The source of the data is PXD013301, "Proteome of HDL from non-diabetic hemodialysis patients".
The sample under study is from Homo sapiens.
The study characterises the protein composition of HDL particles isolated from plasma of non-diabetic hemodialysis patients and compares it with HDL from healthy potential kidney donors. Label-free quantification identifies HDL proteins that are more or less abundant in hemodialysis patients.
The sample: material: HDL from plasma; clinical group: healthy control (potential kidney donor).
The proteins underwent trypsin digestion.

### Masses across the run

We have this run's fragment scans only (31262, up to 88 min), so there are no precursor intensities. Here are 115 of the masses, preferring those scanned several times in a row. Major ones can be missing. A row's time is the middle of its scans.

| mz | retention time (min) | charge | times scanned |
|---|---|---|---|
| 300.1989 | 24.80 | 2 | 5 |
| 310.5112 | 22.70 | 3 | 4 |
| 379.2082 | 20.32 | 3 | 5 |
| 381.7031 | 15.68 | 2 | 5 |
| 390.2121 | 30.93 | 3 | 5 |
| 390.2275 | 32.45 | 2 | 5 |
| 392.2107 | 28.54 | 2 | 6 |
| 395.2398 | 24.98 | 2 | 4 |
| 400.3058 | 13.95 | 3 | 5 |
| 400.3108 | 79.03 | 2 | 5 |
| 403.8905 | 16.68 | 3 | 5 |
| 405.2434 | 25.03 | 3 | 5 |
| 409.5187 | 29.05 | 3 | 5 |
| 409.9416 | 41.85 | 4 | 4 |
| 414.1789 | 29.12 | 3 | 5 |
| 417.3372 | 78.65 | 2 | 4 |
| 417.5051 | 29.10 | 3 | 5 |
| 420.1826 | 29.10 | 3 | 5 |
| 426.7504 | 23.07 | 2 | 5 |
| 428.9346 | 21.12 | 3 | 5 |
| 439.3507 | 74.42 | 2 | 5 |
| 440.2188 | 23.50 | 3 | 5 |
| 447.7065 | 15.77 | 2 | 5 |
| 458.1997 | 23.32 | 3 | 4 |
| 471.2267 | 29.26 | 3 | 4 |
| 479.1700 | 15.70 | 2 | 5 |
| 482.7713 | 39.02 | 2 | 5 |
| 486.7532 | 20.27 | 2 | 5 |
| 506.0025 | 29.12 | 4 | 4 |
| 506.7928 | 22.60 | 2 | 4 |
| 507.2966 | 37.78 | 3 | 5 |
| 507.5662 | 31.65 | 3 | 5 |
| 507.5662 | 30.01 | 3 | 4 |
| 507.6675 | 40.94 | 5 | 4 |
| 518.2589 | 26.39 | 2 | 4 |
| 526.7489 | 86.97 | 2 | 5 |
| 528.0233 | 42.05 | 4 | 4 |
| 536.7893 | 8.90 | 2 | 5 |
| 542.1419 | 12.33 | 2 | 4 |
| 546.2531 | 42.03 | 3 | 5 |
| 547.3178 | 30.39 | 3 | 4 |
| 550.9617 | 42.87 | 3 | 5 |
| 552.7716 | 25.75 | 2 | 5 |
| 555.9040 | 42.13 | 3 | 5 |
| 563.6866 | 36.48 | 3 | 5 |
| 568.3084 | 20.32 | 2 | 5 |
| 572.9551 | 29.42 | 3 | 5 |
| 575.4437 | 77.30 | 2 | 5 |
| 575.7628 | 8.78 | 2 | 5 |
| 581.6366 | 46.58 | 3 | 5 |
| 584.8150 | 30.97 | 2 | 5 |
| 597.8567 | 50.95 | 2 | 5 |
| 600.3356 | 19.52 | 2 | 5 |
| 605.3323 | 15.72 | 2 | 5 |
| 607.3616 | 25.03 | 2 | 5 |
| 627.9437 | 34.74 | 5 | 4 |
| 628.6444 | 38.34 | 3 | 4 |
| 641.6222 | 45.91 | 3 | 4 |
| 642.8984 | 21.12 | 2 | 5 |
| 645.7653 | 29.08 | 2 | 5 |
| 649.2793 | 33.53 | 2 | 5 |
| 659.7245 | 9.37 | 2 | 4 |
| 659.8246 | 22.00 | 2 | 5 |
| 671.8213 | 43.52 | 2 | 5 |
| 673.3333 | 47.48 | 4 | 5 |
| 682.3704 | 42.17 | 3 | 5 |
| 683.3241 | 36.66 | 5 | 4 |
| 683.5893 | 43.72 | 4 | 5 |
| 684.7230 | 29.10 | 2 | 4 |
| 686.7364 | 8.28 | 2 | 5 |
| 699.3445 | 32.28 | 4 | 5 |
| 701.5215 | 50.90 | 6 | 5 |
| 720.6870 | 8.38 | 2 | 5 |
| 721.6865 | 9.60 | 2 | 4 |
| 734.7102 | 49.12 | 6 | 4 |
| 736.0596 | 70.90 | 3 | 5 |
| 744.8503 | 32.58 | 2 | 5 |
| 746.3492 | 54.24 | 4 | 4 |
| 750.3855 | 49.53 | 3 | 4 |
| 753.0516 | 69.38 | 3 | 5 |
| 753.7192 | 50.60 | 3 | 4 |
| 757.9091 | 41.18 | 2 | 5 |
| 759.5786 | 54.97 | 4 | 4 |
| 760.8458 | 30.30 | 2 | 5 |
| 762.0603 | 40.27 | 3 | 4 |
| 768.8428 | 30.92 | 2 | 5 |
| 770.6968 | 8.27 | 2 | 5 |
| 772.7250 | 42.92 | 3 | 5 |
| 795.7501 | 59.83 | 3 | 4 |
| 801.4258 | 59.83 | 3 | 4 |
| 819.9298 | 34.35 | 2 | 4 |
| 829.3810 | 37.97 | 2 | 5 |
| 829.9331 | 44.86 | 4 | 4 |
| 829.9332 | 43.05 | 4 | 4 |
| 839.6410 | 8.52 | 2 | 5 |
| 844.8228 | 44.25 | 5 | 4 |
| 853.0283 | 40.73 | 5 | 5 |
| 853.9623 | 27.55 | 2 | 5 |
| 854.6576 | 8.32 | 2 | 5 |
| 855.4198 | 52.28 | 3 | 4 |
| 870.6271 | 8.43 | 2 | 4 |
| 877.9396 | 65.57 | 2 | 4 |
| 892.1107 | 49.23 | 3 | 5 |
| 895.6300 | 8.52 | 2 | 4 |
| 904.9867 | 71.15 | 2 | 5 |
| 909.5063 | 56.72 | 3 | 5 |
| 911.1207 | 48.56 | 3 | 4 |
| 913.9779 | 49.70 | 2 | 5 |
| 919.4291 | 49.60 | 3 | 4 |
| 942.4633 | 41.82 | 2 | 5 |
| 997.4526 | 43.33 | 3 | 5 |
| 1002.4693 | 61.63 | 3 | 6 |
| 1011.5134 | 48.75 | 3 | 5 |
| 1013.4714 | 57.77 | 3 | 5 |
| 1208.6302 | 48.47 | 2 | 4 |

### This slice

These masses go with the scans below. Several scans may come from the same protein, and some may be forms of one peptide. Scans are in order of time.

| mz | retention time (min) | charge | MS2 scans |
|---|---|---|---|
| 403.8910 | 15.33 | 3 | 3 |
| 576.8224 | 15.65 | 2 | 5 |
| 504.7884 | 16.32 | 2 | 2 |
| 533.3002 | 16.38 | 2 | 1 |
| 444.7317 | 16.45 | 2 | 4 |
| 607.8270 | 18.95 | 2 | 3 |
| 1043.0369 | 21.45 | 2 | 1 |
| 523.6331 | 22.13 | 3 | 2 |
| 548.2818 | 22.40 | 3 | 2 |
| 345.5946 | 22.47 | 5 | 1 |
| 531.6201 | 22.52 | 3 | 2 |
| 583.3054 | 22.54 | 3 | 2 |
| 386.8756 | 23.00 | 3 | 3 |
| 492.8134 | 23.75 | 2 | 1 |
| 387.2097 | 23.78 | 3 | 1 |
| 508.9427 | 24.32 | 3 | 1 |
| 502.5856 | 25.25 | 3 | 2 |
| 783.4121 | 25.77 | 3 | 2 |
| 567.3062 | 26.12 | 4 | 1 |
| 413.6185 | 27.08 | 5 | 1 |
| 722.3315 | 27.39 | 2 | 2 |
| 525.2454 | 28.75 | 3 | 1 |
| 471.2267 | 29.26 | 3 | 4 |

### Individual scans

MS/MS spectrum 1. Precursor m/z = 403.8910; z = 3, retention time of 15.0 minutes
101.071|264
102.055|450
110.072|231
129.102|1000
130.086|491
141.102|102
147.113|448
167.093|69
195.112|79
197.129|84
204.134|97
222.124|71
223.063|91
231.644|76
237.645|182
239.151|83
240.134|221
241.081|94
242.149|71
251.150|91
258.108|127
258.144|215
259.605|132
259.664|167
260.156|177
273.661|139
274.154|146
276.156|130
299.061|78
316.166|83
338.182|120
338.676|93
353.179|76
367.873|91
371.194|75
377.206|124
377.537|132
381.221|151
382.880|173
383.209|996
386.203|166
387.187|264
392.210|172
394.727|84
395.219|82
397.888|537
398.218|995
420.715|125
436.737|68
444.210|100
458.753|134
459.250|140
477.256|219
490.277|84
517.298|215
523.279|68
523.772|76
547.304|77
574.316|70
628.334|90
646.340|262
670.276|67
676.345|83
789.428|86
Candidate peptides:
- QKLH(cam)ELQEK, 75%
Fragment annotation:
m/z 101.071: a1
m/z 102.055: E immonium
m/z 110.072: H immonium
m/z 129.102: y1-H2O
m/z 130.086: y1-NH3
m/z 147.113: y1
m/z 239.151: b2-H2O
m/z 240.134: b2-NH3
m/z 242.149: int LQ
m/z 258.108: int QE
m/z 258.144: y2-H2O
m/z 273.661: b4-H2O++
m/z 274.154: b4-NH3++
m/z 276.156: y2
m/z 338.182: b5-H2O++
m/z 338.676: b5-NH3++
m/z 371.194: int ELQ
m/z 386.203: y3-H2O
m/z 387.187: y3-NH3
m/z 394.727: b6-H2O++
m/z 395.219: b6-NH3++
m/z 397.888: prec-H2O+++
m/z 398.218: prec-NH3+++
m/z 420.715: y6++
m/z 458.753: b7-H2O++
m/z 459.250: b7-NH3++
m/z 477.256: y7++
m/z 517.298: y4
m/z 523.279: b8-H2O++
m/z 523.772: b8-NH3++
m/z 547.304: b4-NH3
m/z 628.334: y5-H2O
m/z 646.340: y5
m/z 676.345: b5-NH3
m/z 789.428: b6-NH3

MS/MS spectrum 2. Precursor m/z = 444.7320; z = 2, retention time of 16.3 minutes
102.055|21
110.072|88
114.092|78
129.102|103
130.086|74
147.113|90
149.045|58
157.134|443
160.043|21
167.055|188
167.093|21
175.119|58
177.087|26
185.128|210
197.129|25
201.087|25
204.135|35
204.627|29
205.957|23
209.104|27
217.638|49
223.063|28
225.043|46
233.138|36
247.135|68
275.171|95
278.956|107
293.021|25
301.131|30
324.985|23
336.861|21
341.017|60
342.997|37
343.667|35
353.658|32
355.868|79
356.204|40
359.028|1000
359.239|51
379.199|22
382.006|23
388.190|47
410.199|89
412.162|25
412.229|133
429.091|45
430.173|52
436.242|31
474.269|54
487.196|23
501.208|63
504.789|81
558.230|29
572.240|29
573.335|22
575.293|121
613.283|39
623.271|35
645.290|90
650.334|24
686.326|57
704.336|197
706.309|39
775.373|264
Candidate peptides:
- LAEYH(cam)AK, 35%
Fragment annotation:
m/z 102.055: E immonium
m/z 110.072: H immonium
m/z 129.102: y1-H2O
m/z 130.086: y1-NH3
m/z 147.113: y1
m/z 157.134: a2
m/z 185.128: b2
m/z 343.667: y5-H2O++
m/z 388.190: y6++
m/z 412.229: y3
m/z 487.196: int EYH(cam)
m/z 558.230: int AEYH(cam)
m/z 575.293: y4
m/z 686.326: y5-H2O
m/z 704.336: y5
m/z 775.373: y6

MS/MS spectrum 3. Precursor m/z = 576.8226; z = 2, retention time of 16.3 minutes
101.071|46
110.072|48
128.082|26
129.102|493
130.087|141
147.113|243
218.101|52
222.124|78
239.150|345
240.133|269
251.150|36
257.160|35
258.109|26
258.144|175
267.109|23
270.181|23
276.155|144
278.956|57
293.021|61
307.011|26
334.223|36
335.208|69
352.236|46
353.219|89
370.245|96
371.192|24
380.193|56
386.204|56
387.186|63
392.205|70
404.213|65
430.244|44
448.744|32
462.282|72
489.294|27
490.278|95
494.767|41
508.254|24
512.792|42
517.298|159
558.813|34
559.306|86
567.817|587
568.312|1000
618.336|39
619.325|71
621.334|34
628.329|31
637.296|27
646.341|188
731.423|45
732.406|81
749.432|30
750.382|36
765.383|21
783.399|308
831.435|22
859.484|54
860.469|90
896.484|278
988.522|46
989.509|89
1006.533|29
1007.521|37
Candidate peptides:
- QKLHELQEK, 99%
Fragment annotation:
m/z 101.071: a1
m/z 110.072: H immonium
m/z 129.102: y1-H2O
m/z 130.087: y1-NH3
m/z 147.113: y1
m/z 239.150: b2-H2O
m/z 240.133: b2-NH3
m/z 251.150: int LH
m/z 257.160: b2
m/z 258.109: int QE
m/z 258.144: y2-H2O
m/z 267.109: int HE
m/z 276.155: y2
m/z 352.236: b3-H2O
m/z 353.219: b3-NH3
m/z 370.245: b3
m/z 371.192: int ELQ
m/z 380.193: int LHE
m/z 386.204: y3-H2O
m/z 387.186: y3-NH3
m/z 392.205: y6++
m/z 404.213: y3
m/z 430.244: b7-H2O++
m/z 448.744: y7++
m/z 489.294: b4-H2O
m/z 490.278: b4-NH3
m/z 494.767: b8-H2O++
m/z 508.254: int HELQ
m/z 512.792: y8++
m/z 517.298: y4
m/z 567.817: prec-H2O++
m/z 568.312: prec-NH3++
m/z 618.336: b5-H2O
m/z 619.325: b5-NH3
m/z 628.329: y5-H2O
m/z 646.341: y5
m/z 731.423: b6-H2O
m/z 732.406: b6-NH3
m/z 749.432: b6
m/z 765.383: y6-H2O
m/z 783.399: y6
m/z 859.484: b7-H2O
m/z 860.469: b7-NH3
m/z 896.484: y7
m/z 988.522: b8-H2O
m/z 989.509: b8-NH3
m/z 1006.533: b8

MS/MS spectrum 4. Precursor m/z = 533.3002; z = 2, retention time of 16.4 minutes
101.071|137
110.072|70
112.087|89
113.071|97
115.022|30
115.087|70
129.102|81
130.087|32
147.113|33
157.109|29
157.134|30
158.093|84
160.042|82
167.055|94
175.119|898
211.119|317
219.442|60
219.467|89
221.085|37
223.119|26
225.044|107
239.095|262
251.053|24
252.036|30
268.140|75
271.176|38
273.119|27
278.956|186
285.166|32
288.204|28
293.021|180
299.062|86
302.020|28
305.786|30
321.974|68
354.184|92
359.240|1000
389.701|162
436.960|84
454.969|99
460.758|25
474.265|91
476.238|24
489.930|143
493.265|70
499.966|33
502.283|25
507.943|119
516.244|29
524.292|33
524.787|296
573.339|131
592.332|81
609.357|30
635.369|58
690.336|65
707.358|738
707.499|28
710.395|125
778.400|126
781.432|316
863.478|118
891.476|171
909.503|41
Candidate peptides:
- (cam)-ARAHVDALR, 65%
Fragment annotation:
m/z 101.071: a1
m/z 110.072: H immonium
m/z 112.087: R-NH3 immonium
m/z 157.109: y1-H2O
m/z 158.093: y1-NH3
m/z 175.119: y1
m/z 268.140: b2-NH3
m/z 271.176: y2-NH3
m/z 285.166: b2
m/z 288.204: y2
m/z 354.184: b6++
m/z 359.240: y3
m/z 389.701: b7++
m/z 460.758: y8-NH3++
m/z 474.265: y4
m/z 476.238: b4-NH3
m/z 493.265: b4
m/z 524.292: prec-H2O++
m/z 524.787: prec-NH3++
m/z 573.339: y5
m/z 592.332: b5
m/z 690.336: b6-NH3
m/z 707.358: b6
m/z 710.395: y6
m/z 778.400: b7
m/z 781.432: y7
m/z 891.476: b8

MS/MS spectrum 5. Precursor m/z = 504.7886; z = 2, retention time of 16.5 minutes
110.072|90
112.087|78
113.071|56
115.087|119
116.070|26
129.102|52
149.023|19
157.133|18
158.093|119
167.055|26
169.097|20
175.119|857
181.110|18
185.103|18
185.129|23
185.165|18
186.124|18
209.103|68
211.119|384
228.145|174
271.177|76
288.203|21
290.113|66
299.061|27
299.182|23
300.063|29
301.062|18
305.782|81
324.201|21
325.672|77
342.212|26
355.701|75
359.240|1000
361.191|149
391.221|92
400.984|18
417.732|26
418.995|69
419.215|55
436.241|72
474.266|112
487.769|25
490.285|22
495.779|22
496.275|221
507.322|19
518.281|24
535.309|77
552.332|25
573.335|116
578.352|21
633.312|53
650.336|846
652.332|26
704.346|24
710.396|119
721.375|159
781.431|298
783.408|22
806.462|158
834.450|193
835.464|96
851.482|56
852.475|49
Candidate peptides:
- ARAHVDALR, 99%
Fragment annotation:
m/z 110.072: H immonium
m/z 112.087: R-NH3 immonium
m/z 157.133: int AL-CO
m/z 158.093: y1-NH3
m/z 175.119: y1
m/z 181.110: int AH-CO
m/z 185.129: int AL
m/z 209.103: int AH
m/z 211.119: b2-NH3
m/z 228.145: b2
m/z 271.177: y2-NH3
m/z 288.203: y2
m/z 299.182: b3
m/z 325.672: b6++
m/z 342.212: y3-NH3
m/z 355.701: y6++
m/z 359.240: y3
m/z 361.191: b7++
m/z 391.221: y7++
m/z 417.732: b8++
m/z 419.215: b4-NH3
m/z 436.241: b4
m/z 474.266: y4
m/z 495.779: prec-H2O++
m/z 496.275: prec-NH3++
m/z 518.281: b5-NH3
m/z 535.309: b5
m/z 573.335: y5
m/z 633.312: b6-NH3
m/z 650.336: b6
m/z 704.346: b7-NH3
m/z 710.396: y6
m/z 721.375: b7
m/z 781.431: y7
m/z 806.462: a8
m/z 834.450: b8

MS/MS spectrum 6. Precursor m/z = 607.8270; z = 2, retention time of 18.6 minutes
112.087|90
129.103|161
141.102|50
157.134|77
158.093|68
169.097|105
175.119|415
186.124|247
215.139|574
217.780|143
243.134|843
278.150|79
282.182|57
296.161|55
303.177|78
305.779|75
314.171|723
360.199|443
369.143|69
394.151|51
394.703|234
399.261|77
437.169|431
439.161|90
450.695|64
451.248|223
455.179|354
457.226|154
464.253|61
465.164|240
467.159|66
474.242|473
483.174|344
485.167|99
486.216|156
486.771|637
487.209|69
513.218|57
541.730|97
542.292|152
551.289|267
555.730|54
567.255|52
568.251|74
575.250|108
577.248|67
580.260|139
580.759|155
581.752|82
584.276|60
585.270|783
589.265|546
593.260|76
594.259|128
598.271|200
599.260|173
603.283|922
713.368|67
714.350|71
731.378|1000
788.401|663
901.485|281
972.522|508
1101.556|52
Candidate peptides:
- LEALK(cam)ENGGAR, 90%
Fragment annotation:
m/z 112.087: R-NH3 immonium
m/z 158.093: y1-NH3
m/z 175.119: y1
m/z 215.139: a2
m/z 243.134: b2
m/z 296.161: b3-H2O
m/z 303.177: y3
m/z 314.171: b3
m/z 360.199: y4
m/z 394.703: y7++
m/z 451.248: y8++
m/z 474.242: y5
m/z 542.292: int LK(cam)EN
m/z 551.289: y10++
m/z 585.270: y6-H2O
m/z 603.283: y6
m/z 788.401: y7
m/z 901.485: y8
m/z 972.522: y9
m/z 1101.556: y10

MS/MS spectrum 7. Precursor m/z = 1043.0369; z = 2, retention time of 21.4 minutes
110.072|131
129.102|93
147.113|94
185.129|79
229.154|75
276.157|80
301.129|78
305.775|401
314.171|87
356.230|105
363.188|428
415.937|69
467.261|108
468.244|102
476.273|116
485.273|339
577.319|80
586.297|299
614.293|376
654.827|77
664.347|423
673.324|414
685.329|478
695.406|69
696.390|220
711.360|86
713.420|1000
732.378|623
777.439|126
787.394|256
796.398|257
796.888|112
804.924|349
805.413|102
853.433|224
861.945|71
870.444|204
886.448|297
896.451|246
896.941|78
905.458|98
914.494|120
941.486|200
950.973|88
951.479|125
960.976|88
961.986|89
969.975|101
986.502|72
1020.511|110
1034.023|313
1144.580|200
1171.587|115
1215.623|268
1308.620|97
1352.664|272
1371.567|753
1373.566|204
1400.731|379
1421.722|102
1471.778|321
Candidate peptides:
- LAEYHAK(cam)ATEHLSTLSEK, 90%
Fragment annotation:
m/z 110.072: H immonium
m/z 129.102: y1-H2O
m/z 147.113: y1
m/z 185.129: b2
m/z 276.157: y2
m/z 301.129: int YH
m/z 314.171: b3
m/z 363.188: y3
m/z 476.273: y4
m/z 577.319: y5
m/z 586.297: b10++
m/z 614.293: b5
m/z 654.827: b11++
m/z 664.347: y6
m/z 685.329: b6
m/z 711.360: b12++
m/z 777.439: y7
m/z 796.398: b14-H2O++
m/z 796.888: b14-NH3++
m/z 804.924: y14++
m/z 805.413: b14++
m/z 853.433: b7-NH3
m/z 861.945: b15++
m/z 870.444: b7
m/z 886.448: y15++
m/z 896.451: b16-H2O++
m/z 896.941: b16-NH3++
m/z 905.458: b16++
m/z 914.494: y8
m/z 941.486: b8
m/z 950.973: y16++
m/z 951.479: y16++ iso1
m/z 960.976: b17-H2O++
m/z 969.975: b17++
m/z 986.502: y17++
m/z 1034.023: prec-H2O++
m/z 1144.580: y10
m/z 1171.587: b10
m/z 1215.623: y11
m/z 1308.620: b11
m/z 1400.731: y12
m/z 1421.722: b12
m/z 1471.778: y13

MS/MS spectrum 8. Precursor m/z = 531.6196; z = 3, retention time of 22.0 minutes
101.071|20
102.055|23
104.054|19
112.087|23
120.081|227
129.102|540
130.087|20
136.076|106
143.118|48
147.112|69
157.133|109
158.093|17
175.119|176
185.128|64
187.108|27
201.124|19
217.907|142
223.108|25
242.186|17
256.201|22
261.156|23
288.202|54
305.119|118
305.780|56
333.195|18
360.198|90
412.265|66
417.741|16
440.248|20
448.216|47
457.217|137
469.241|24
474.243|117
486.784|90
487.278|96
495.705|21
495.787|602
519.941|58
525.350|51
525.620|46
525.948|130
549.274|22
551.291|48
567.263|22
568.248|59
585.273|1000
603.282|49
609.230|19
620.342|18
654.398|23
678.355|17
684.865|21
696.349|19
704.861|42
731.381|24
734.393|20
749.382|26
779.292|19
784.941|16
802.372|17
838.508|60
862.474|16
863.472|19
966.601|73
Compared with scan 6, the neutral mass is about 378.20 Da heavier. Recurring here: that scan's y1, y4, y5 and y6.
Candidate peptides:
- LAARLEALKENGGAR with an aluminium ion in place of three protons (+23.958 Da); the site is not settled, 90%
Fragment annotation:
m/z 102.055: E immonium
m/z 112.087: R-NH3 immonium
m/z 157.133: a2
m/z 158.093: y1-NH3
m/z 175.119: y1
m/z 185.128: b2
m/z 242.186: int LK
m/z 360.198: y4
m/z 412.265: b4
m/z 457.217: y5-NH3
m/z 474.243: y5
m/z 486.784: b9-H2O++
m/z 487.278: b9-NH3++
m/z 495.787: b9++
m/z 525.350: b5
m/z 525.620: prec-H2O+++
m/z 525.948: prec-NH3+++
m/z 585.273: y6-H2O
m/z 603.282: y6
m/z 678.355: b6
m/z 696.349: y13-NH3++
m/z 704.861: y13++
m/z 731.381: y7
m/z 749.382: b7
m/z 862.474: b8

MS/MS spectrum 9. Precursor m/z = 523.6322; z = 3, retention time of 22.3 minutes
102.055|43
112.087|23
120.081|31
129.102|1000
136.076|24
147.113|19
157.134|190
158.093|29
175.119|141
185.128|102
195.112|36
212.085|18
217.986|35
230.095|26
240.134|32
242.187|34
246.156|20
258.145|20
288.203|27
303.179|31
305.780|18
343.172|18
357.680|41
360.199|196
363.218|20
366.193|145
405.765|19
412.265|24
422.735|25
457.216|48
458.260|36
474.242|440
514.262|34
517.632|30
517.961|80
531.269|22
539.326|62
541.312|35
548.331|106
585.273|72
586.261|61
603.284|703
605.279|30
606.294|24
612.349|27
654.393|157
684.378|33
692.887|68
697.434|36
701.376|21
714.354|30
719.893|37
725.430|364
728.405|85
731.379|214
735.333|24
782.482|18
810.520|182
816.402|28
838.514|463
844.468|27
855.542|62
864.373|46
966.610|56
Relative to scan 8, the neutral mass is about 23.96 Da lighter. Recurring here: scan 8's b2, b4, y1, y4, y5, y6 and y7. Moved by the same mass, divided by the ion's charge: that scan's b6 to 654.393, b7 to 725.430, b8 to 838.514, y13++ to 692.887.
Candidate peptides:
- LAARLEALKENGGAR, 99%
Fragment annotation:
m/z 102.055: E immonium
m/z 112.087: R-NH3 immonium
m/z 157.134: a2
m/z 158.093: y1-NH3
m/z 175.119: y1
m/z 185.128: b2
m/z 240.134: int KE-H2O
m/z 242.187: int LK
m/z 246.156: y2
m/z 258.145: int KE
m/z 303.179: y3
m/z 343.172: y4-NH3
m/z 357.680: y7-NH3++
m/z 360.199: y4
m/z 363.218: b7++
m/z 366.193: y7++
m/z 412.265: b4
m/z 422.735: y8++
m/z 457.216: y5-NH3
m/z 474.242: y5
m/z 514.262: y10-NH3++
m/z 517.632: prec-H2O+++
m/z 517.961: prec-NH3+++
m/z 539.326: b10-H2O++
m/z 548.331: b10++
m/z 585.273: y6-H2O
m/z 586.261: y6-NH3
m/z 603.284: y6
m/z 654.393: b6
m/z 684.378: y13-NH3++
m/z 692.887: y13++
m/z 697.434: a7
m/z 714.354: y7-NH3
m/z 719.893: y14-NH3++
m/z 725.430: b7
m/z 728.405: y14++
m/z 731.379: y7
m/z 810.520: a8
m/z 838.514: b8
m/z 844.468: y8
m/z 966.610: b9

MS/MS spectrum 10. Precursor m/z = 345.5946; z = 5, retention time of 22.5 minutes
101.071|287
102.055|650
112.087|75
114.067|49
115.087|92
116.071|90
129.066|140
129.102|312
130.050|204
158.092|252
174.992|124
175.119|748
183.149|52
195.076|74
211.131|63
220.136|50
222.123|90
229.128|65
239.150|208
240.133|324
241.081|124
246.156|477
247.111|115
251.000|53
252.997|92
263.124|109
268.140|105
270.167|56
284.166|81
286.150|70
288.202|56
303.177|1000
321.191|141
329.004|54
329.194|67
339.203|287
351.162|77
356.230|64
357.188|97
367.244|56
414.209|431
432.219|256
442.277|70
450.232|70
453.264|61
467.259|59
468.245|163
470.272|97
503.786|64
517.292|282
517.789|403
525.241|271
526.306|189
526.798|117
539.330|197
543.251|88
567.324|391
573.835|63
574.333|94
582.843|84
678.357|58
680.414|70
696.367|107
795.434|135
Candidate peptides:
- QKVEPLRAELQEGAR, 99%
Fragment annotation:
m/z 101.071: a1
m/z 102.055: E immonium
m/z 112.087: R-NH3 immonium
m/z 129.066: int GA
m/z 158.092: y1-NH3
m/z 175.119: y1
m/z 229.128: y2-NH3
m/z 239.150: b2-H2O
m/z 240.133: b2-NH3
m/z 246.156: y2
m/z 286.150: y3-NH3
m/z 303.177: y3
m/z 339.203: b3-NH3
m/z 356.230: b3
m/z 357.188: int RAE
m/z 367.244: int PLR
m/z 414.209: y4-H2O
m/z 432.219: y4
m/z 453.264: b8-NH3++
m/z 467.259: b4-H2O
m/z 468.245: b4-NH3
m/z 470.272: int LRAE
m/z 517.292: b14+++
m/z 517.789: b9-NH3++
m/z 526.306: b9++
m/z 543.251: y5-NH3
m/z 567.324: int PLRAE
m/z 573.835: b10-H2O++
m/z 574.333: b10-NH3++
m/z 582.843: b10++
m/z 680.414: int PLRAEL

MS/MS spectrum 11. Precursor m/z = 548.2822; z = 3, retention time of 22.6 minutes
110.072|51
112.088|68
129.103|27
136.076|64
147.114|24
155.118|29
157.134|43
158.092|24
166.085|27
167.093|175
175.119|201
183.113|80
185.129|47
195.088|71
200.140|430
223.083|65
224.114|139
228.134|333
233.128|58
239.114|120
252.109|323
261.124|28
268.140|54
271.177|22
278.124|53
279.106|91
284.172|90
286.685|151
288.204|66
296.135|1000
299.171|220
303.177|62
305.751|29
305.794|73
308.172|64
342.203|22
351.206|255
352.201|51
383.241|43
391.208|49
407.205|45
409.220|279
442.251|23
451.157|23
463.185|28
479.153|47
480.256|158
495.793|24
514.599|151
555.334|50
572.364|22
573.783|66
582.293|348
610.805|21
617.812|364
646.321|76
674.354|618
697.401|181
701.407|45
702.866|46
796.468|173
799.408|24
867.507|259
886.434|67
Candidate peptides:
- TH(cam)LAPYSDELRQR, 45%
- (cam)-THLAPYSDELRQR, 30%
The doubt is over which residue is modified.
Fragment annotation under the best match:
m/z 110.072: H immonium
m/z 112.088: R-NH3 immonium
m/z 136.076: Y immonium
m/z 157.134: int LA-CO
m/z 158.092: y1-NH3
m/z 175.119: y1
m/z 185.129: int LA
m/z 233.128: int PY-CO
m/z 261.124: int PY
m/z 268.140: a2
m/z 278.124: b2-H2O
m/z 286.685: y4++
m/z 296.135: b2
m/z 303.177: y2
m/z 308.172: int H(cam)L
m/z 342.203: y5-H2O++
m/z 351.206: y5++
m/z 391.208: b3-H2O
m/z 409.220: b3
m/z 442.251: y3-NH3
m/z 463.185: int PYSD
m/z 480.256: b4
m/z 514.599: y12+++
m/z 555.334: y4-NH3
m/z 572.364: y4
m/z 573.783: y9-NH3++
m/z 582.293: y9++
m/z 617.812: y10++
m/z 674.354: y11++
m/z 701.407: y5
m/z 799.408: y6-NH3
m/z 886.434: y7-NH3

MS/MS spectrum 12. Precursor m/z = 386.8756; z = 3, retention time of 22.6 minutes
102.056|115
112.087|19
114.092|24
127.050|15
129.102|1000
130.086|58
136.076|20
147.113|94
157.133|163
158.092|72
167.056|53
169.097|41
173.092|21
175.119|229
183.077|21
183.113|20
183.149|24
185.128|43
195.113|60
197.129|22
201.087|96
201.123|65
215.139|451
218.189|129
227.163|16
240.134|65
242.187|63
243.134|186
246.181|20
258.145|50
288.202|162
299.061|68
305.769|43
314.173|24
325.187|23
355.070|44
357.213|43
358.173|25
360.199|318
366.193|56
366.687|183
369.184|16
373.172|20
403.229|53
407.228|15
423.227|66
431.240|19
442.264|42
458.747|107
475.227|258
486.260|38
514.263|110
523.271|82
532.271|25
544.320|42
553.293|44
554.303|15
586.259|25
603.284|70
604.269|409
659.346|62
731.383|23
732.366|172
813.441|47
Compared with scan 6, this peptide measures about 56.03 Da lighter. The peaks in common include that scan's b2, b3, y1 and y4. Moved by the same mass, divided by the ion's charge: scan 6's y7 to 732.366, y7++ to 366.687, y8++ to 423.227, y10++ to 523.271.
Candidate peptides:
- LEALKEN(deam)GGAR, 99%
Fragment annotation:
m/z 102.056: E immonium
m/z 112.087: R-NH3 immonium
m/z 157.133: int AL-CO
m/z 158.092: y1-NH3
m/z 173.092: int EA-CO
m/z 175.119: y1
m/z 183.077: int EA-H2O
m/z 185.128: int AL
m/z 201.087: int EA
m/z 215.139: a2
m/z 240.134: int KE-H2O
m/z 242.187: int LK
m/z 243.134: b2
m/z 258.145: int KE
m/z 314.173: b3
m/z 358.173: y7-NH3++
m/z 360.199: y4
m/z 366.687: y7++
m/z 373.172: int KEN(deam)
m/z 423.227: y8++
m/z 442.264: int EALK
m/z 458.747: y9++
m/z 475.227: y5
m/z 486.260: int LKEN(deam)
m/z 514.263: y10-H2O++
m/z 523.271: y10++
m/z 586.259: y6-H2O
m/z 604.269: y6
m/z 732.366: y7

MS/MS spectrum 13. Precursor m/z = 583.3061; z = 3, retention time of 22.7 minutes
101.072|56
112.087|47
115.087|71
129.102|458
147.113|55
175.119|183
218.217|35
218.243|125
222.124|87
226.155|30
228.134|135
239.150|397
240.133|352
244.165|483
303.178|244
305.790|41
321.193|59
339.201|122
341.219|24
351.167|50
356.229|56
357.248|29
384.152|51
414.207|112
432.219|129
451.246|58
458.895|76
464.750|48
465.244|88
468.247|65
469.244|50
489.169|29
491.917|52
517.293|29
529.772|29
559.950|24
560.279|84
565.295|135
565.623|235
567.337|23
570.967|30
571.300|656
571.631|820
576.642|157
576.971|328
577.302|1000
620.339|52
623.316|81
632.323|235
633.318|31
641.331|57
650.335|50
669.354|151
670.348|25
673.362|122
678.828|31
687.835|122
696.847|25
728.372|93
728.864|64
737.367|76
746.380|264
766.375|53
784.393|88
Relative to scan 10, this peptide measures about 23.96 Da heavier. Recurring here: that scan's b3, y1, y3 and y4.
Candidate peptides:
- QKVEPLRAELQEGAR with an aluminium ion in place of three protons (+23.958 Da); the site is not settled, 90%
Fragment annotation:
m/z 101.072: a1
m/z 112.087: R-NH3 immonium
m/z 175.119: y1
m/z 239.150: b2-H2O
m/z 240.133: b2-NH3
m/z 303.178: y3
m/z 339.201: b3-NH3
m/z 356.229: b3
m/z 414.207: y4-H2O
m/z 432.219: y4
m/z 468.247: b4-NH3
m/z 560.279: y5
m/z 565.295: b5-NH3
m/z 577.302: prec-H2O+++
m/z 623.316: y11-H2O++
m/z 632.323: y11++
m/z 650.335: b11-NH3++
m/z 673.362: y6
m/z 687.835: y12-H2O++
m/z 696.847: y12++
m/z 737.367: y13-H2O++
m/z 746.380: y13++

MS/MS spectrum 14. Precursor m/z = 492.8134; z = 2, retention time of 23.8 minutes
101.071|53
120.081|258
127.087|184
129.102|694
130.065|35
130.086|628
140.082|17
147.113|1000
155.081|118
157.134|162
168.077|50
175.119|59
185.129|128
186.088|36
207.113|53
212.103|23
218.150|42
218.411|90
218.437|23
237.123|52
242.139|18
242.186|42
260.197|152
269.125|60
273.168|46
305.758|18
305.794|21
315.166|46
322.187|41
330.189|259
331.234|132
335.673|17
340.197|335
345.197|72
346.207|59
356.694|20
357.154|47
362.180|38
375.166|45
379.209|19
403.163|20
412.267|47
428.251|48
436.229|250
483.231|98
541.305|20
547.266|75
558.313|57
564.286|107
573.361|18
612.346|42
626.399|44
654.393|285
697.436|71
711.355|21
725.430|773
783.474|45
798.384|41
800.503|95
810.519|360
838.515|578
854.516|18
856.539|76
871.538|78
Against scan 9, the neutral mass is about 584.26 Da lighter. Shared peaks include scan 9's b2, b4, b6, b7 and b8. Moved by the same mass: scan 9's y7 to 147.113 (y1 here).
Candidate peptides:
- LAARLEALK, 99%
Fragment annotation:
m/z 129.102: y1-H2O
m/z 130.086: y1-NH3
m/z 147.113: y1
m/z 157.134: a2
m/z 185.129: b2
m/z 242.186: y2-H2O
m/z 260.197: y2
m/z 331.234: y3
m/z 412.267: b4
m/z 573.361: y5
m/z 626.399: a6
m/z 654.393: b6
m/z 697.436: a7
m/z 725.430: b7
m/z 783.474: y7-NH3
m/z 800.503: y7
m/z 810.519: a8
m/z 838.515: b8
m/z 854.516: y8-NH3
m/z 871.538: y8
Probably co-isolated: QGSFQGGFR/2 at m/z 492.24, with y1 175.119, b2 186.088, y2 322.187, y3 379.209, y4 436.229, y5 564.286, y6 711.355, y7 798.384

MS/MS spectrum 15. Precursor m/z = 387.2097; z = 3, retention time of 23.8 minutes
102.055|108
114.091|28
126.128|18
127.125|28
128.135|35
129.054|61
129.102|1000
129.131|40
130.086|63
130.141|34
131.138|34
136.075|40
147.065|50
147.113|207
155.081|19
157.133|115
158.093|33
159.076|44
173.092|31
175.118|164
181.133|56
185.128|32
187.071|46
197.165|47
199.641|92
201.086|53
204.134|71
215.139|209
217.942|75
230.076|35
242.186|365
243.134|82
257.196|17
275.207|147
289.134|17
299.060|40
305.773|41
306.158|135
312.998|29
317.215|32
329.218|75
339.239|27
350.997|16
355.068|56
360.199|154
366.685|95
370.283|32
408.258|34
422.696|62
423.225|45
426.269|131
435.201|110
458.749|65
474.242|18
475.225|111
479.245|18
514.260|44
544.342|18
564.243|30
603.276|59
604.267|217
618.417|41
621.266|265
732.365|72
Candidate peptides:
- KLSPLGEEMR, 99%
Fragment annotation:
m/z 102.055: E immonium
m/z 158.093: y1-NH3
m/z 175.118: y1
m/z 242.186: b2
m/z 289.134: y2-NH3
m/z 306.158: y2
m/z 329.218: b3
m/z 408.258: b4-H2O
m/z 426.269: b4
m/z 435.201: y3
m/z 564.243: y4
m/z 621.266: y5

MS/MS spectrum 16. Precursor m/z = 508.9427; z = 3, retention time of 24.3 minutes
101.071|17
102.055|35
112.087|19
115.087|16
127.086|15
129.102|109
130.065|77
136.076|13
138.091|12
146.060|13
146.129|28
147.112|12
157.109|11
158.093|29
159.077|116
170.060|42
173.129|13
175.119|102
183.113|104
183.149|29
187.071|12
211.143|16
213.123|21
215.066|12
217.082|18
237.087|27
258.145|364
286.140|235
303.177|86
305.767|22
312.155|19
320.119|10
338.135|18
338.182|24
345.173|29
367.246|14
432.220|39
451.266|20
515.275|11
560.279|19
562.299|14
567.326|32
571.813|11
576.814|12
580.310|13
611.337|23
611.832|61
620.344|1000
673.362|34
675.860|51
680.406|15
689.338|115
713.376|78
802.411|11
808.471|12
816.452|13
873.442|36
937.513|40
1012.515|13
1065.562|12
Against scan 10, this peptide measures about 199.13 Da lighter. Shared peaks include scan 10's y1, y3 and y4.
Candidate peptides:
- VE(cam)PLRAELQEGAR, 80%
- (cam)-VEPLRAELQEGAR, 5%
The doubt is over which residue is modified.
Fragment annotation under the best match:
m/z 101.071: Q immonium
m/z 102.055: E immonium
m/z 112.087: R-NH3 immonium
m/z 157.109: y1-H2O
m/z 158.093: y1-NH3
m/z 159.077: int EG-CO
m/z 175.119: y1
m/z 183.149: int PL-CO
m/z 187.071: int EG
m/z 211.143: int PL
m/z 258.145: a2
m/z 286.140: b2
m/z 303.177: y3
m/z 367.246: int PLR
m/z 432.220: y4
m/z 515.275: y9++
m/z 560.279: y5
m/z 567.326: int PLRAE
m/z 571.813: y10++
m/z 611.337: y11-H2O++
m/z 620.344: y11++
m/z 673.362: y6
m/z 675.860: b12++
m/z 680.406: int PLRAEL
m/z 713.376: y12++
m/z 802.411: y7
m/z 873.442: y8
m/z 1012.515: y9-NH3

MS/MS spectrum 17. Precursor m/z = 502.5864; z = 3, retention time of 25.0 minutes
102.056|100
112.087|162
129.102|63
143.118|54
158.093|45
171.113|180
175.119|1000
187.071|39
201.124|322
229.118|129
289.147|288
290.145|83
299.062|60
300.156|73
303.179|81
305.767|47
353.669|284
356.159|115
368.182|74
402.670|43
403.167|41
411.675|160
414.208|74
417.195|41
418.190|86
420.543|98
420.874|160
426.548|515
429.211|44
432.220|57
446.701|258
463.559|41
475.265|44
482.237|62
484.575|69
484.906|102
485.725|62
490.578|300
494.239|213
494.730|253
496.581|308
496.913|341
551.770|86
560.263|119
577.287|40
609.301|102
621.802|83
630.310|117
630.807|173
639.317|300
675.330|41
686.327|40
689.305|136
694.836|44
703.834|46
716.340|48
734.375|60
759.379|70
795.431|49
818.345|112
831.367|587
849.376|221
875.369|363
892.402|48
Against scan 10, this peptide measures about 218.20 Da lighter. Recurring here: that scan's y1, y3 and y4. Shifted by that mass, divided by the ion's charge: scan 10's b9++ to 417.195 (b7++ here).
Candidate peptides:
- VEPLRAELQEGAR + a potassium ion in place of a proton (+37.956 Da) (site open), 90%
Fragment annotation:
m/z 102.056: E immonium
m/z 112.087: R-NH3 immonium
m/z 158.093: y1-NH3
m/z 175.119: y1
m/z 201.124: a2
m/z 229.118: b2
m/z 303.179: y3
m/z 411.675: y7-H2O++
m/z 414.208: y4-H2O
m/z 417.195: b7++
m/z 426.548: y11+++
m/z 432.220: y4
m/z 496.581: prec-H2O+++
m/z 496.913: prec-NH3+++
m/z 621.802: b11-H2O++
m/z 630.310: y11-H2O++
m/z 630.807: b11++
m/z 639.317: y11++
m/z 694.836: y12-H2O++
m/z 703.834: y12++

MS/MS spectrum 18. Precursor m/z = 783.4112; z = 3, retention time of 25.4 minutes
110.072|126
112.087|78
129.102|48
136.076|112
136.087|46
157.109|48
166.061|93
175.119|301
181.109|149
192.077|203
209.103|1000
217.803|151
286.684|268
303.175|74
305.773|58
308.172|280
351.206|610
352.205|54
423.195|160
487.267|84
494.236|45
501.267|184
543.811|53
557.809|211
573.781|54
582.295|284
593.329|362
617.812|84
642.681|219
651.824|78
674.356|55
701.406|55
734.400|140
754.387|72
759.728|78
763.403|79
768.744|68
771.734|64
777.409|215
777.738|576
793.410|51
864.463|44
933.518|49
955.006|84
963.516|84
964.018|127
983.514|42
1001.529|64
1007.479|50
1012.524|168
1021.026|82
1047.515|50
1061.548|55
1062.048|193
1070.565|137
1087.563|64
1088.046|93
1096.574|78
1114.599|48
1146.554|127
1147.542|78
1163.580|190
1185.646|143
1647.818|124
Candidate peptides:
- AHVDALRTHLAPYSDELRQR, 99%
Fragment annotation:
m/z 110.072: H immonium
m/z 112.087: R-NH3 immonium
m/z 136.076: Y immonium
m/z 157.109: y1-H2O
m/z 175.119: y1
m/z 181.109: a2
m/z 209.103: b2
m/z 286.684: y4++
m/z 303.175: y2
m/z 308.172: b3
m/z 351.206: y5++
m/z 423.195: b4
m/z 494.236: b5
m/z 501.267: b9++
m/z 557.809: b10++
m/z 573.781: y9-NH3++
m/z 582.295: y9++
m/z 593.329: b11++
m/z 617.812: y10++
m/z 674.356: y11++
m/z 701.406: y5
m/z 759.728: y19+++
m/z 777.409: prec-H2O+++
m/z 777.738: prec-NH3+++
m/z 793.410: y13++
m/z 864.463: b8
m/z 955.006: y16-NH3++
m/z 963.516: y16++
m/z 964.018: y16++ iso1
m/z 983.514: b9-H2O
m/z 1001.529: b9
m/z 1012.524: y17-NH3++
m/z 1021.026: y17++
m/z 1062.048: y18-NH3++
m/z 1070.565: y18++
m/z 1087.563: b19++
m/z 1114.599: b10
m/z 1146.554: y9-NH3
m/z 1163.580: y9
m/z 1185.646: b11
m/z 1647.818: b15

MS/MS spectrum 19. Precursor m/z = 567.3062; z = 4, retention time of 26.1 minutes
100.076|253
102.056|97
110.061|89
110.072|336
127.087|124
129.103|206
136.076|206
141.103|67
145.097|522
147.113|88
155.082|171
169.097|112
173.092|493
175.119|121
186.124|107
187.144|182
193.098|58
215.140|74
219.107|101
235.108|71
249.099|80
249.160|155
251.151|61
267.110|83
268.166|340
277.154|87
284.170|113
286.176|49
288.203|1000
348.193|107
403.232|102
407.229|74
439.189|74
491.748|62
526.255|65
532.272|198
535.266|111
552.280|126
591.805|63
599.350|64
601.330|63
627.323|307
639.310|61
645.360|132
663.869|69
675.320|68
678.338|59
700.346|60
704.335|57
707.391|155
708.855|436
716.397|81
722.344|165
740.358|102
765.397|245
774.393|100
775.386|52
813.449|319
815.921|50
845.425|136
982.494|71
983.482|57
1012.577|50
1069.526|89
Candidate peptides:
- ATEHLSTLSEK(cam)AKPALEDLR, 80%
- ATEHLSTLSEKAK(cam)PALEDLR, 10%
The doubt is over which residue is modified.
Fragment annotation under the best match:
m/z 102.056: E immonium
m/z 110.072: H immonium
m/z 141.103: int PA-CO
m/z 145.097: a2
m/z 155.082: b2-H2O
m/z 169.097: int PA
m/z 173.092: b2
m/z 175.119: y1
m/z 187.144: int TL-CO
m/z 215.140: int TL
m/z 249.099: int EH-H2O
m/z 251.151: int HL
m/z 267.110: int EH
m/z 288.203: y2
m/z 403.232: y3
m/z 407.229: y7++
m/z 439.189: b4
m/z 526.255: b10-H2O++
m/z 532.272: y4
m/z 535.266: b10++
m/z 552.280: b5
m/z 599.350: y10++
m/z 639.310: b6
m/z 645.360: y5
m/z 663.869: y11++
m/z 707.391: y12++
m/z 716.397: y6
m/z 722.344: b7-H2O
m/z 740.358: b7
m/z 813.449: y7
m/z 1012.577: y9
m/z 1069.526: b10

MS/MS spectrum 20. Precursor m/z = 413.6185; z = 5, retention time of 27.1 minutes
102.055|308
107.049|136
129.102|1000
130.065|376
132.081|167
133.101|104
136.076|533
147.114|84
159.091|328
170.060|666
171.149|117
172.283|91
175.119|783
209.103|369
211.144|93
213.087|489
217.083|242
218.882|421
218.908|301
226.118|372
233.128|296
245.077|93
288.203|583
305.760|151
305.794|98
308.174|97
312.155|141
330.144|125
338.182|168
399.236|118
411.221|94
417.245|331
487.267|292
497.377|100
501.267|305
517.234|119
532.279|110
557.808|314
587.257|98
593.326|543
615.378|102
Against scan 18, the neutral mass is about 284.16 Da lighter. The peaks in common include that scan's b2, b3, b9++, b10++, b11++ and y1. Shifted by that mass: scan 18's y5 to 417.245 (y3 here).
Candidate peptides:
- AHVDALRTHLAPYSDELR, 99%
Fragment annotation:
m/z 102.055: E immonium
m/z 136.076: Y immonium
m/z 175.119: y1
m/z 209.103: b2
m/z 288.203: y2
m/z 308.174: b3
m/z 399.236: y3-H2O
m/z 417.245: y3
m/z 501.267: b9++
m/z 532.279: y4
m/z 557.808: b10++
m/z 593.326: b11++

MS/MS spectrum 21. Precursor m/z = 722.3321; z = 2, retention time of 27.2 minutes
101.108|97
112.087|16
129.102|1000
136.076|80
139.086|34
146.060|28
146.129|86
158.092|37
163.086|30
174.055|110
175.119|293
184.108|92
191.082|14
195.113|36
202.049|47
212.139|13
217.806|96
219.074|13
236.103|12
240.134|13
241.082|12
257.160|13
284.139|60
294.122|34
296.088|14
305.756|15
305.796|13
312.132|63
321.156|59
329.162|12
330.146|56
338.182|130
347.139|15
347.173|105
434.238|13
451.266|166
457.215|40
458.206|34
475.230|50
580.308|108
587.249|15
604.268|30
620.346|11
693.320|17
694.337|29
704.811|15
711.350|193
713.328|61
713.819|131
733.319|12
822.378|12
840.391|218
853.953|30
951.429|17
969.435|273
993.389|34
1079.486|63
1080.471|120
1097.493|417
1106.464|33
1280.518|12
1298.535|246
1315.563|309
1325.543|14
Candidate peptides:
- KW(diox)QEEMELYR, 90%
Fragment annotation:
m/z 101.108: a1
m/z 112.087: R-NH3 immonium
m/z 136.076: Y immonium
m/z 158.092: y1-NH3
m/z 175.119: y1
m/z 321.156: y2-NH3
m/z 329.162: b2-H2O
m/z 330.146: b2-NH3
m/z 338.182: y2
m/z 347.173: b2
m/z 434.238: y3-NH3
m/z 451.266: y3
m/z 457.215: b3-H2O
m/z 458.206: b3-NH3
m/z 475.230: b3
m/z 580.308: y4
m/z 587.249: b4-NH3
m/z 604.268: b4
m/z 711.350: y5
m/z 713.328: prec-H2O++
m/z 713.819: prec-NH3++
m/z 733.319: b5
m/z 822.378: y6-H2O
m/z 840.391: y6
m/z 951.429: y7-H2O
m/z 969.435: y7
m/z 1079.486: y8-H2O
m/z 1080.471: y8-NH3
m/z 1097.493: y8
m/z 1298.535: y9-NH3
m/z 1315.563: y9

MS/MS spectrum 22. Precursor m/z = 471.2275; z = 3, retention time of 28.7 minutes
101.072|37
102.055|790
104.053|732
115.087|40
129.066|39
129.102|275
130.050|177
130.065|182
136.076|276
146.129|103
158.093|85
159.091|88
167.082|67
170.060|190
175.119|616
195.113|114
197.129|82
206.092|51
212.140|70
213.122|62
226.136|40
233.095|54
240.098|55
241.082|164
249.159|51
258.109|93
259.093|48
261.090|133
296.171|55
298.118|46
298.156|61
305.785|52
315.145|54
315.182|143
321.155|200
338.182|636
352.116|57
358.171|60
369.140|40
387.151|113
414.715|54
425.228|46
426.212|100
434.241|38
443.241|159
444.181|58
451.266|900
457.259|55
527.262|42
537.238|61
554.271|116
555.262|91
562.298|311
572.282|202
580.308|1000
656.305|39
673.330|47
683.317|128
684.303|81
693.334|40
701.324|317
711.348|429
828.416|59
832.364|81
Against scan 21, this peptide measures about 31.99 Da lighter. The peaks in common include that scan's y1, y2, y3, y4 and y5. Shifted by that mass: that scan's b2 to 315.182, b3 to 443.241, b4 to 572.282, b5 to 701.324.
Candidate peptides:
- KWQEEMELYR, 99%
Fragment annotation:
m/z 101.072: Q immonium
m/z 102.055: E immonium
m/z 104.053: M immonium
m/z 136.076: Y immonium
m/z 158.093: b2++
m/z 159.091: W immonium
m/z 175.119: y1
m/z 226.136: y3++
m/z 233.095: int EM-CO
m/z 240.098: int QE-H2O
m/z 241.082: int EE-H2O
m/z 258.109: int QE
m/z 259.093: int EE
m/z 261.090: int EM
m/z 298.156: b2-NH3
m/z 315.145: int WQ
m/z 315.182: b2
m/z 321.155: y2-NH3
m/z 338.182: y2
m/z 369.140: int QEE-H2O
m/z 387.151: int QEE
m/z 425.228: b3-H2O
m/z 426.212: b3-NH3
m/z 434.241: y3-NH3
m/z 443.241: b3
m/z 451.266: y3
m/z 537.238: int MELY
m/z 554.271: b4-H2O
m/z 562.298: y4-H2O
m/z 572.282: b4
m/z 580.308: y4
m/z 673.330: a5
m/z 683.317: b5-H2O
m/z 684.303: b5-NH3
m/z 693.334: y5-H2O
m/z 701.324: b5
m/z 711.348: y5
m/z 832.364: b6

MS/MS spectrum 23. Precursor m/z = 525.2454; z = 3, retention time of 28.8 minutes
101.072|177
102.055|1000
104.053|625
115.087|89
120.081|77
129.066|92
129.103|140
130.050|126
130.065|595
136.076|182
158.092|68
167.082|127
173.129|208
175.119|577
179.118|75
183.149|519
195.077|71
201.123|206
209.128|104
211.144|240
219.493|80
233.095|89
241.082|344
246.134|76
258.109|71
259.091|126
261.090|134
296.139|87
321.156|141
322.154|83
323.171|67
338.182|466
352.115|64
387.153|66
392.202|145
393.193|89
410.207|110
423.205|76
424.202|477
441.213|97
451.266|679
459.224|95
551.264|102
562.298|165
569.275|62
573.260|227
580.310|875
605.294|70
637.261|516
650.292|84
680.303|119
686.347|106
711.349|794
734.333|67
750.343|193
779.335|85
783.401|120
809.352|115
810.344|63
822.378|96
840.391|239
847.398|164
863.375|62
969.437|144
Relative to scan 22, the neutral mass is about 162.05 Da heavier. Recurring here: scan 22's y1, y2, y3, y4 and y5. Moved by the same mass: that scan's b3 to 605.294, b4 to 734.333, b5 to 863.375.
Candidate peptides:
- K(hex)WQEEMELYR, 80%
Fragment annotation:
m/z 101.072: Q immonium
m/z 102.055: E immonium
m/z 104.053: M immonium
m/z 136.076: Y immonium
m/z 158.092: y1-NH3
m/z 175.119: y1
m/z 321.156: y2-NH3
m/z 338.182: y2
m/z 387.153: int QEE
m/z 451.266: y3
m/z 459.224: b2-H2O
m/z 562.298: y4-H2O
m/z 580.310: y4
m/z 605.294: b3
m/z 711.349: y5
m/z 734.333: b4
m/z 822.378: y6-H2O
m/z 840.391: y6
m/z 863.375: b5
m/z 969.437: y7

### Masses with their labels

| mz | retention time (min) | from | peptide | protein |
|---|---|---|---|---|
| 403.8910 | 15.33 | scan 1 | QKLH(cam)ELQEK (uncertain) | APOA1, if the peptide is right |
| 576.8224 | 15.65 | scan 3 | QKLHELQEK | APOA1 |
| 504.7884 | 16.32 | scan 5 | ARAHVDALR | APOA1 |
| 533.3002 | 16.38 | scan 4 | (cam)-ARAHVDALR (uncertain) | APOA1, if the peptide is right |
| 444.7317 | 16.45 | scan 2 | LAEYH(cam)AK (only a guess) | APOA1, if the peptide is right |
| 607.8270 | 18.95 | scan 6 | LEALK(cam)ENGGAR | APOA1 |
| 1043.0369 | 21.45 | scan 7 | LAEYHAK(cam)ATEHLSTLSEK | APOA1 |
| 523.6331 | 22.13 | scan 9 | LAARLEALKENGGAR | APOA1 |
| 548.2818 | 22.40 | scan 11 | TH(cam)LAPYSDELRQR (only a guess) | APOA1, if the peptide is right |
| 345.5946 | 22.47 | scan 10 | QKVEPLRAELQEGAR | APOA1 |
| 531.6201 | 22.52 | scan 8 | LAARLEALKENGGAR and an aluminium ion in place of three protons (+23.958 Da), position not fixed by the fragments | APOA1 |
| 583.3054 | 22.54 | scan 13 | QKVEPLRAELQEGAR with an aluminium ion in place of three protons (+23.958 Da); the site is not settled | APOA1 |
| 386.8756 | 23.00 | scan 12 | LEALKEN(deam)GGAR | APOA1 |
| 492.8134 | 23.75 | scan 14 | LAARLEALK | APOA1 |
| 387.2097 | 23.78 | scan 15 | KLSPLGEEMR | APOA1 |
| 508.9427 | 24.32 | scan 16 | VE(cam)PLRAELQEGAR (site uncertain) | APOA1 |
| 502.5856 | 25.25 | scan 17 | VEPLRAELQEGAR and a potassium ion in place of a proton (+37.956 Da), position not fixed by the fragments | APOA1 |
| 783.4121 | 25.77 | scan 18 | AHVDALRTHLAPYSDELRQR | APOA1 |
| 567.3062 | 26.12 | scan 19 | ATEHLSTLSEK(cam)AKPALEDLR (site uncertain) | APOA1 |
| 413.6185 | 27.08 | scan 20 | AHVDALRTHLAPYSDELR | APOA1 |
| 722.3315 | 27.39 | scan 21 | KW(diox)QEEMELYR | APOA1 |
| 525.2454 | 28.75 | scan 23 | K(hex)WQEEMELYR (uncertain) | APOA1, if the peptide is right |
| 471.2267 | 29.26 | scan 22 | KWQEEMELYR | APOA1 |

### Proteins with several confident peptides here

- Scans 3, 5, 6, 7, 8, 9, 10, 12, 13, 14, 15, 16, 17, 18, 19, 20, 21 and 22: 13 peptides of Apolipoprotein A-I (APOA1, P02647). These scans cover residues 131-173 and 176-239 of its 267 residues. Scans 1, 2, 4, 11 and 23 may belong here too.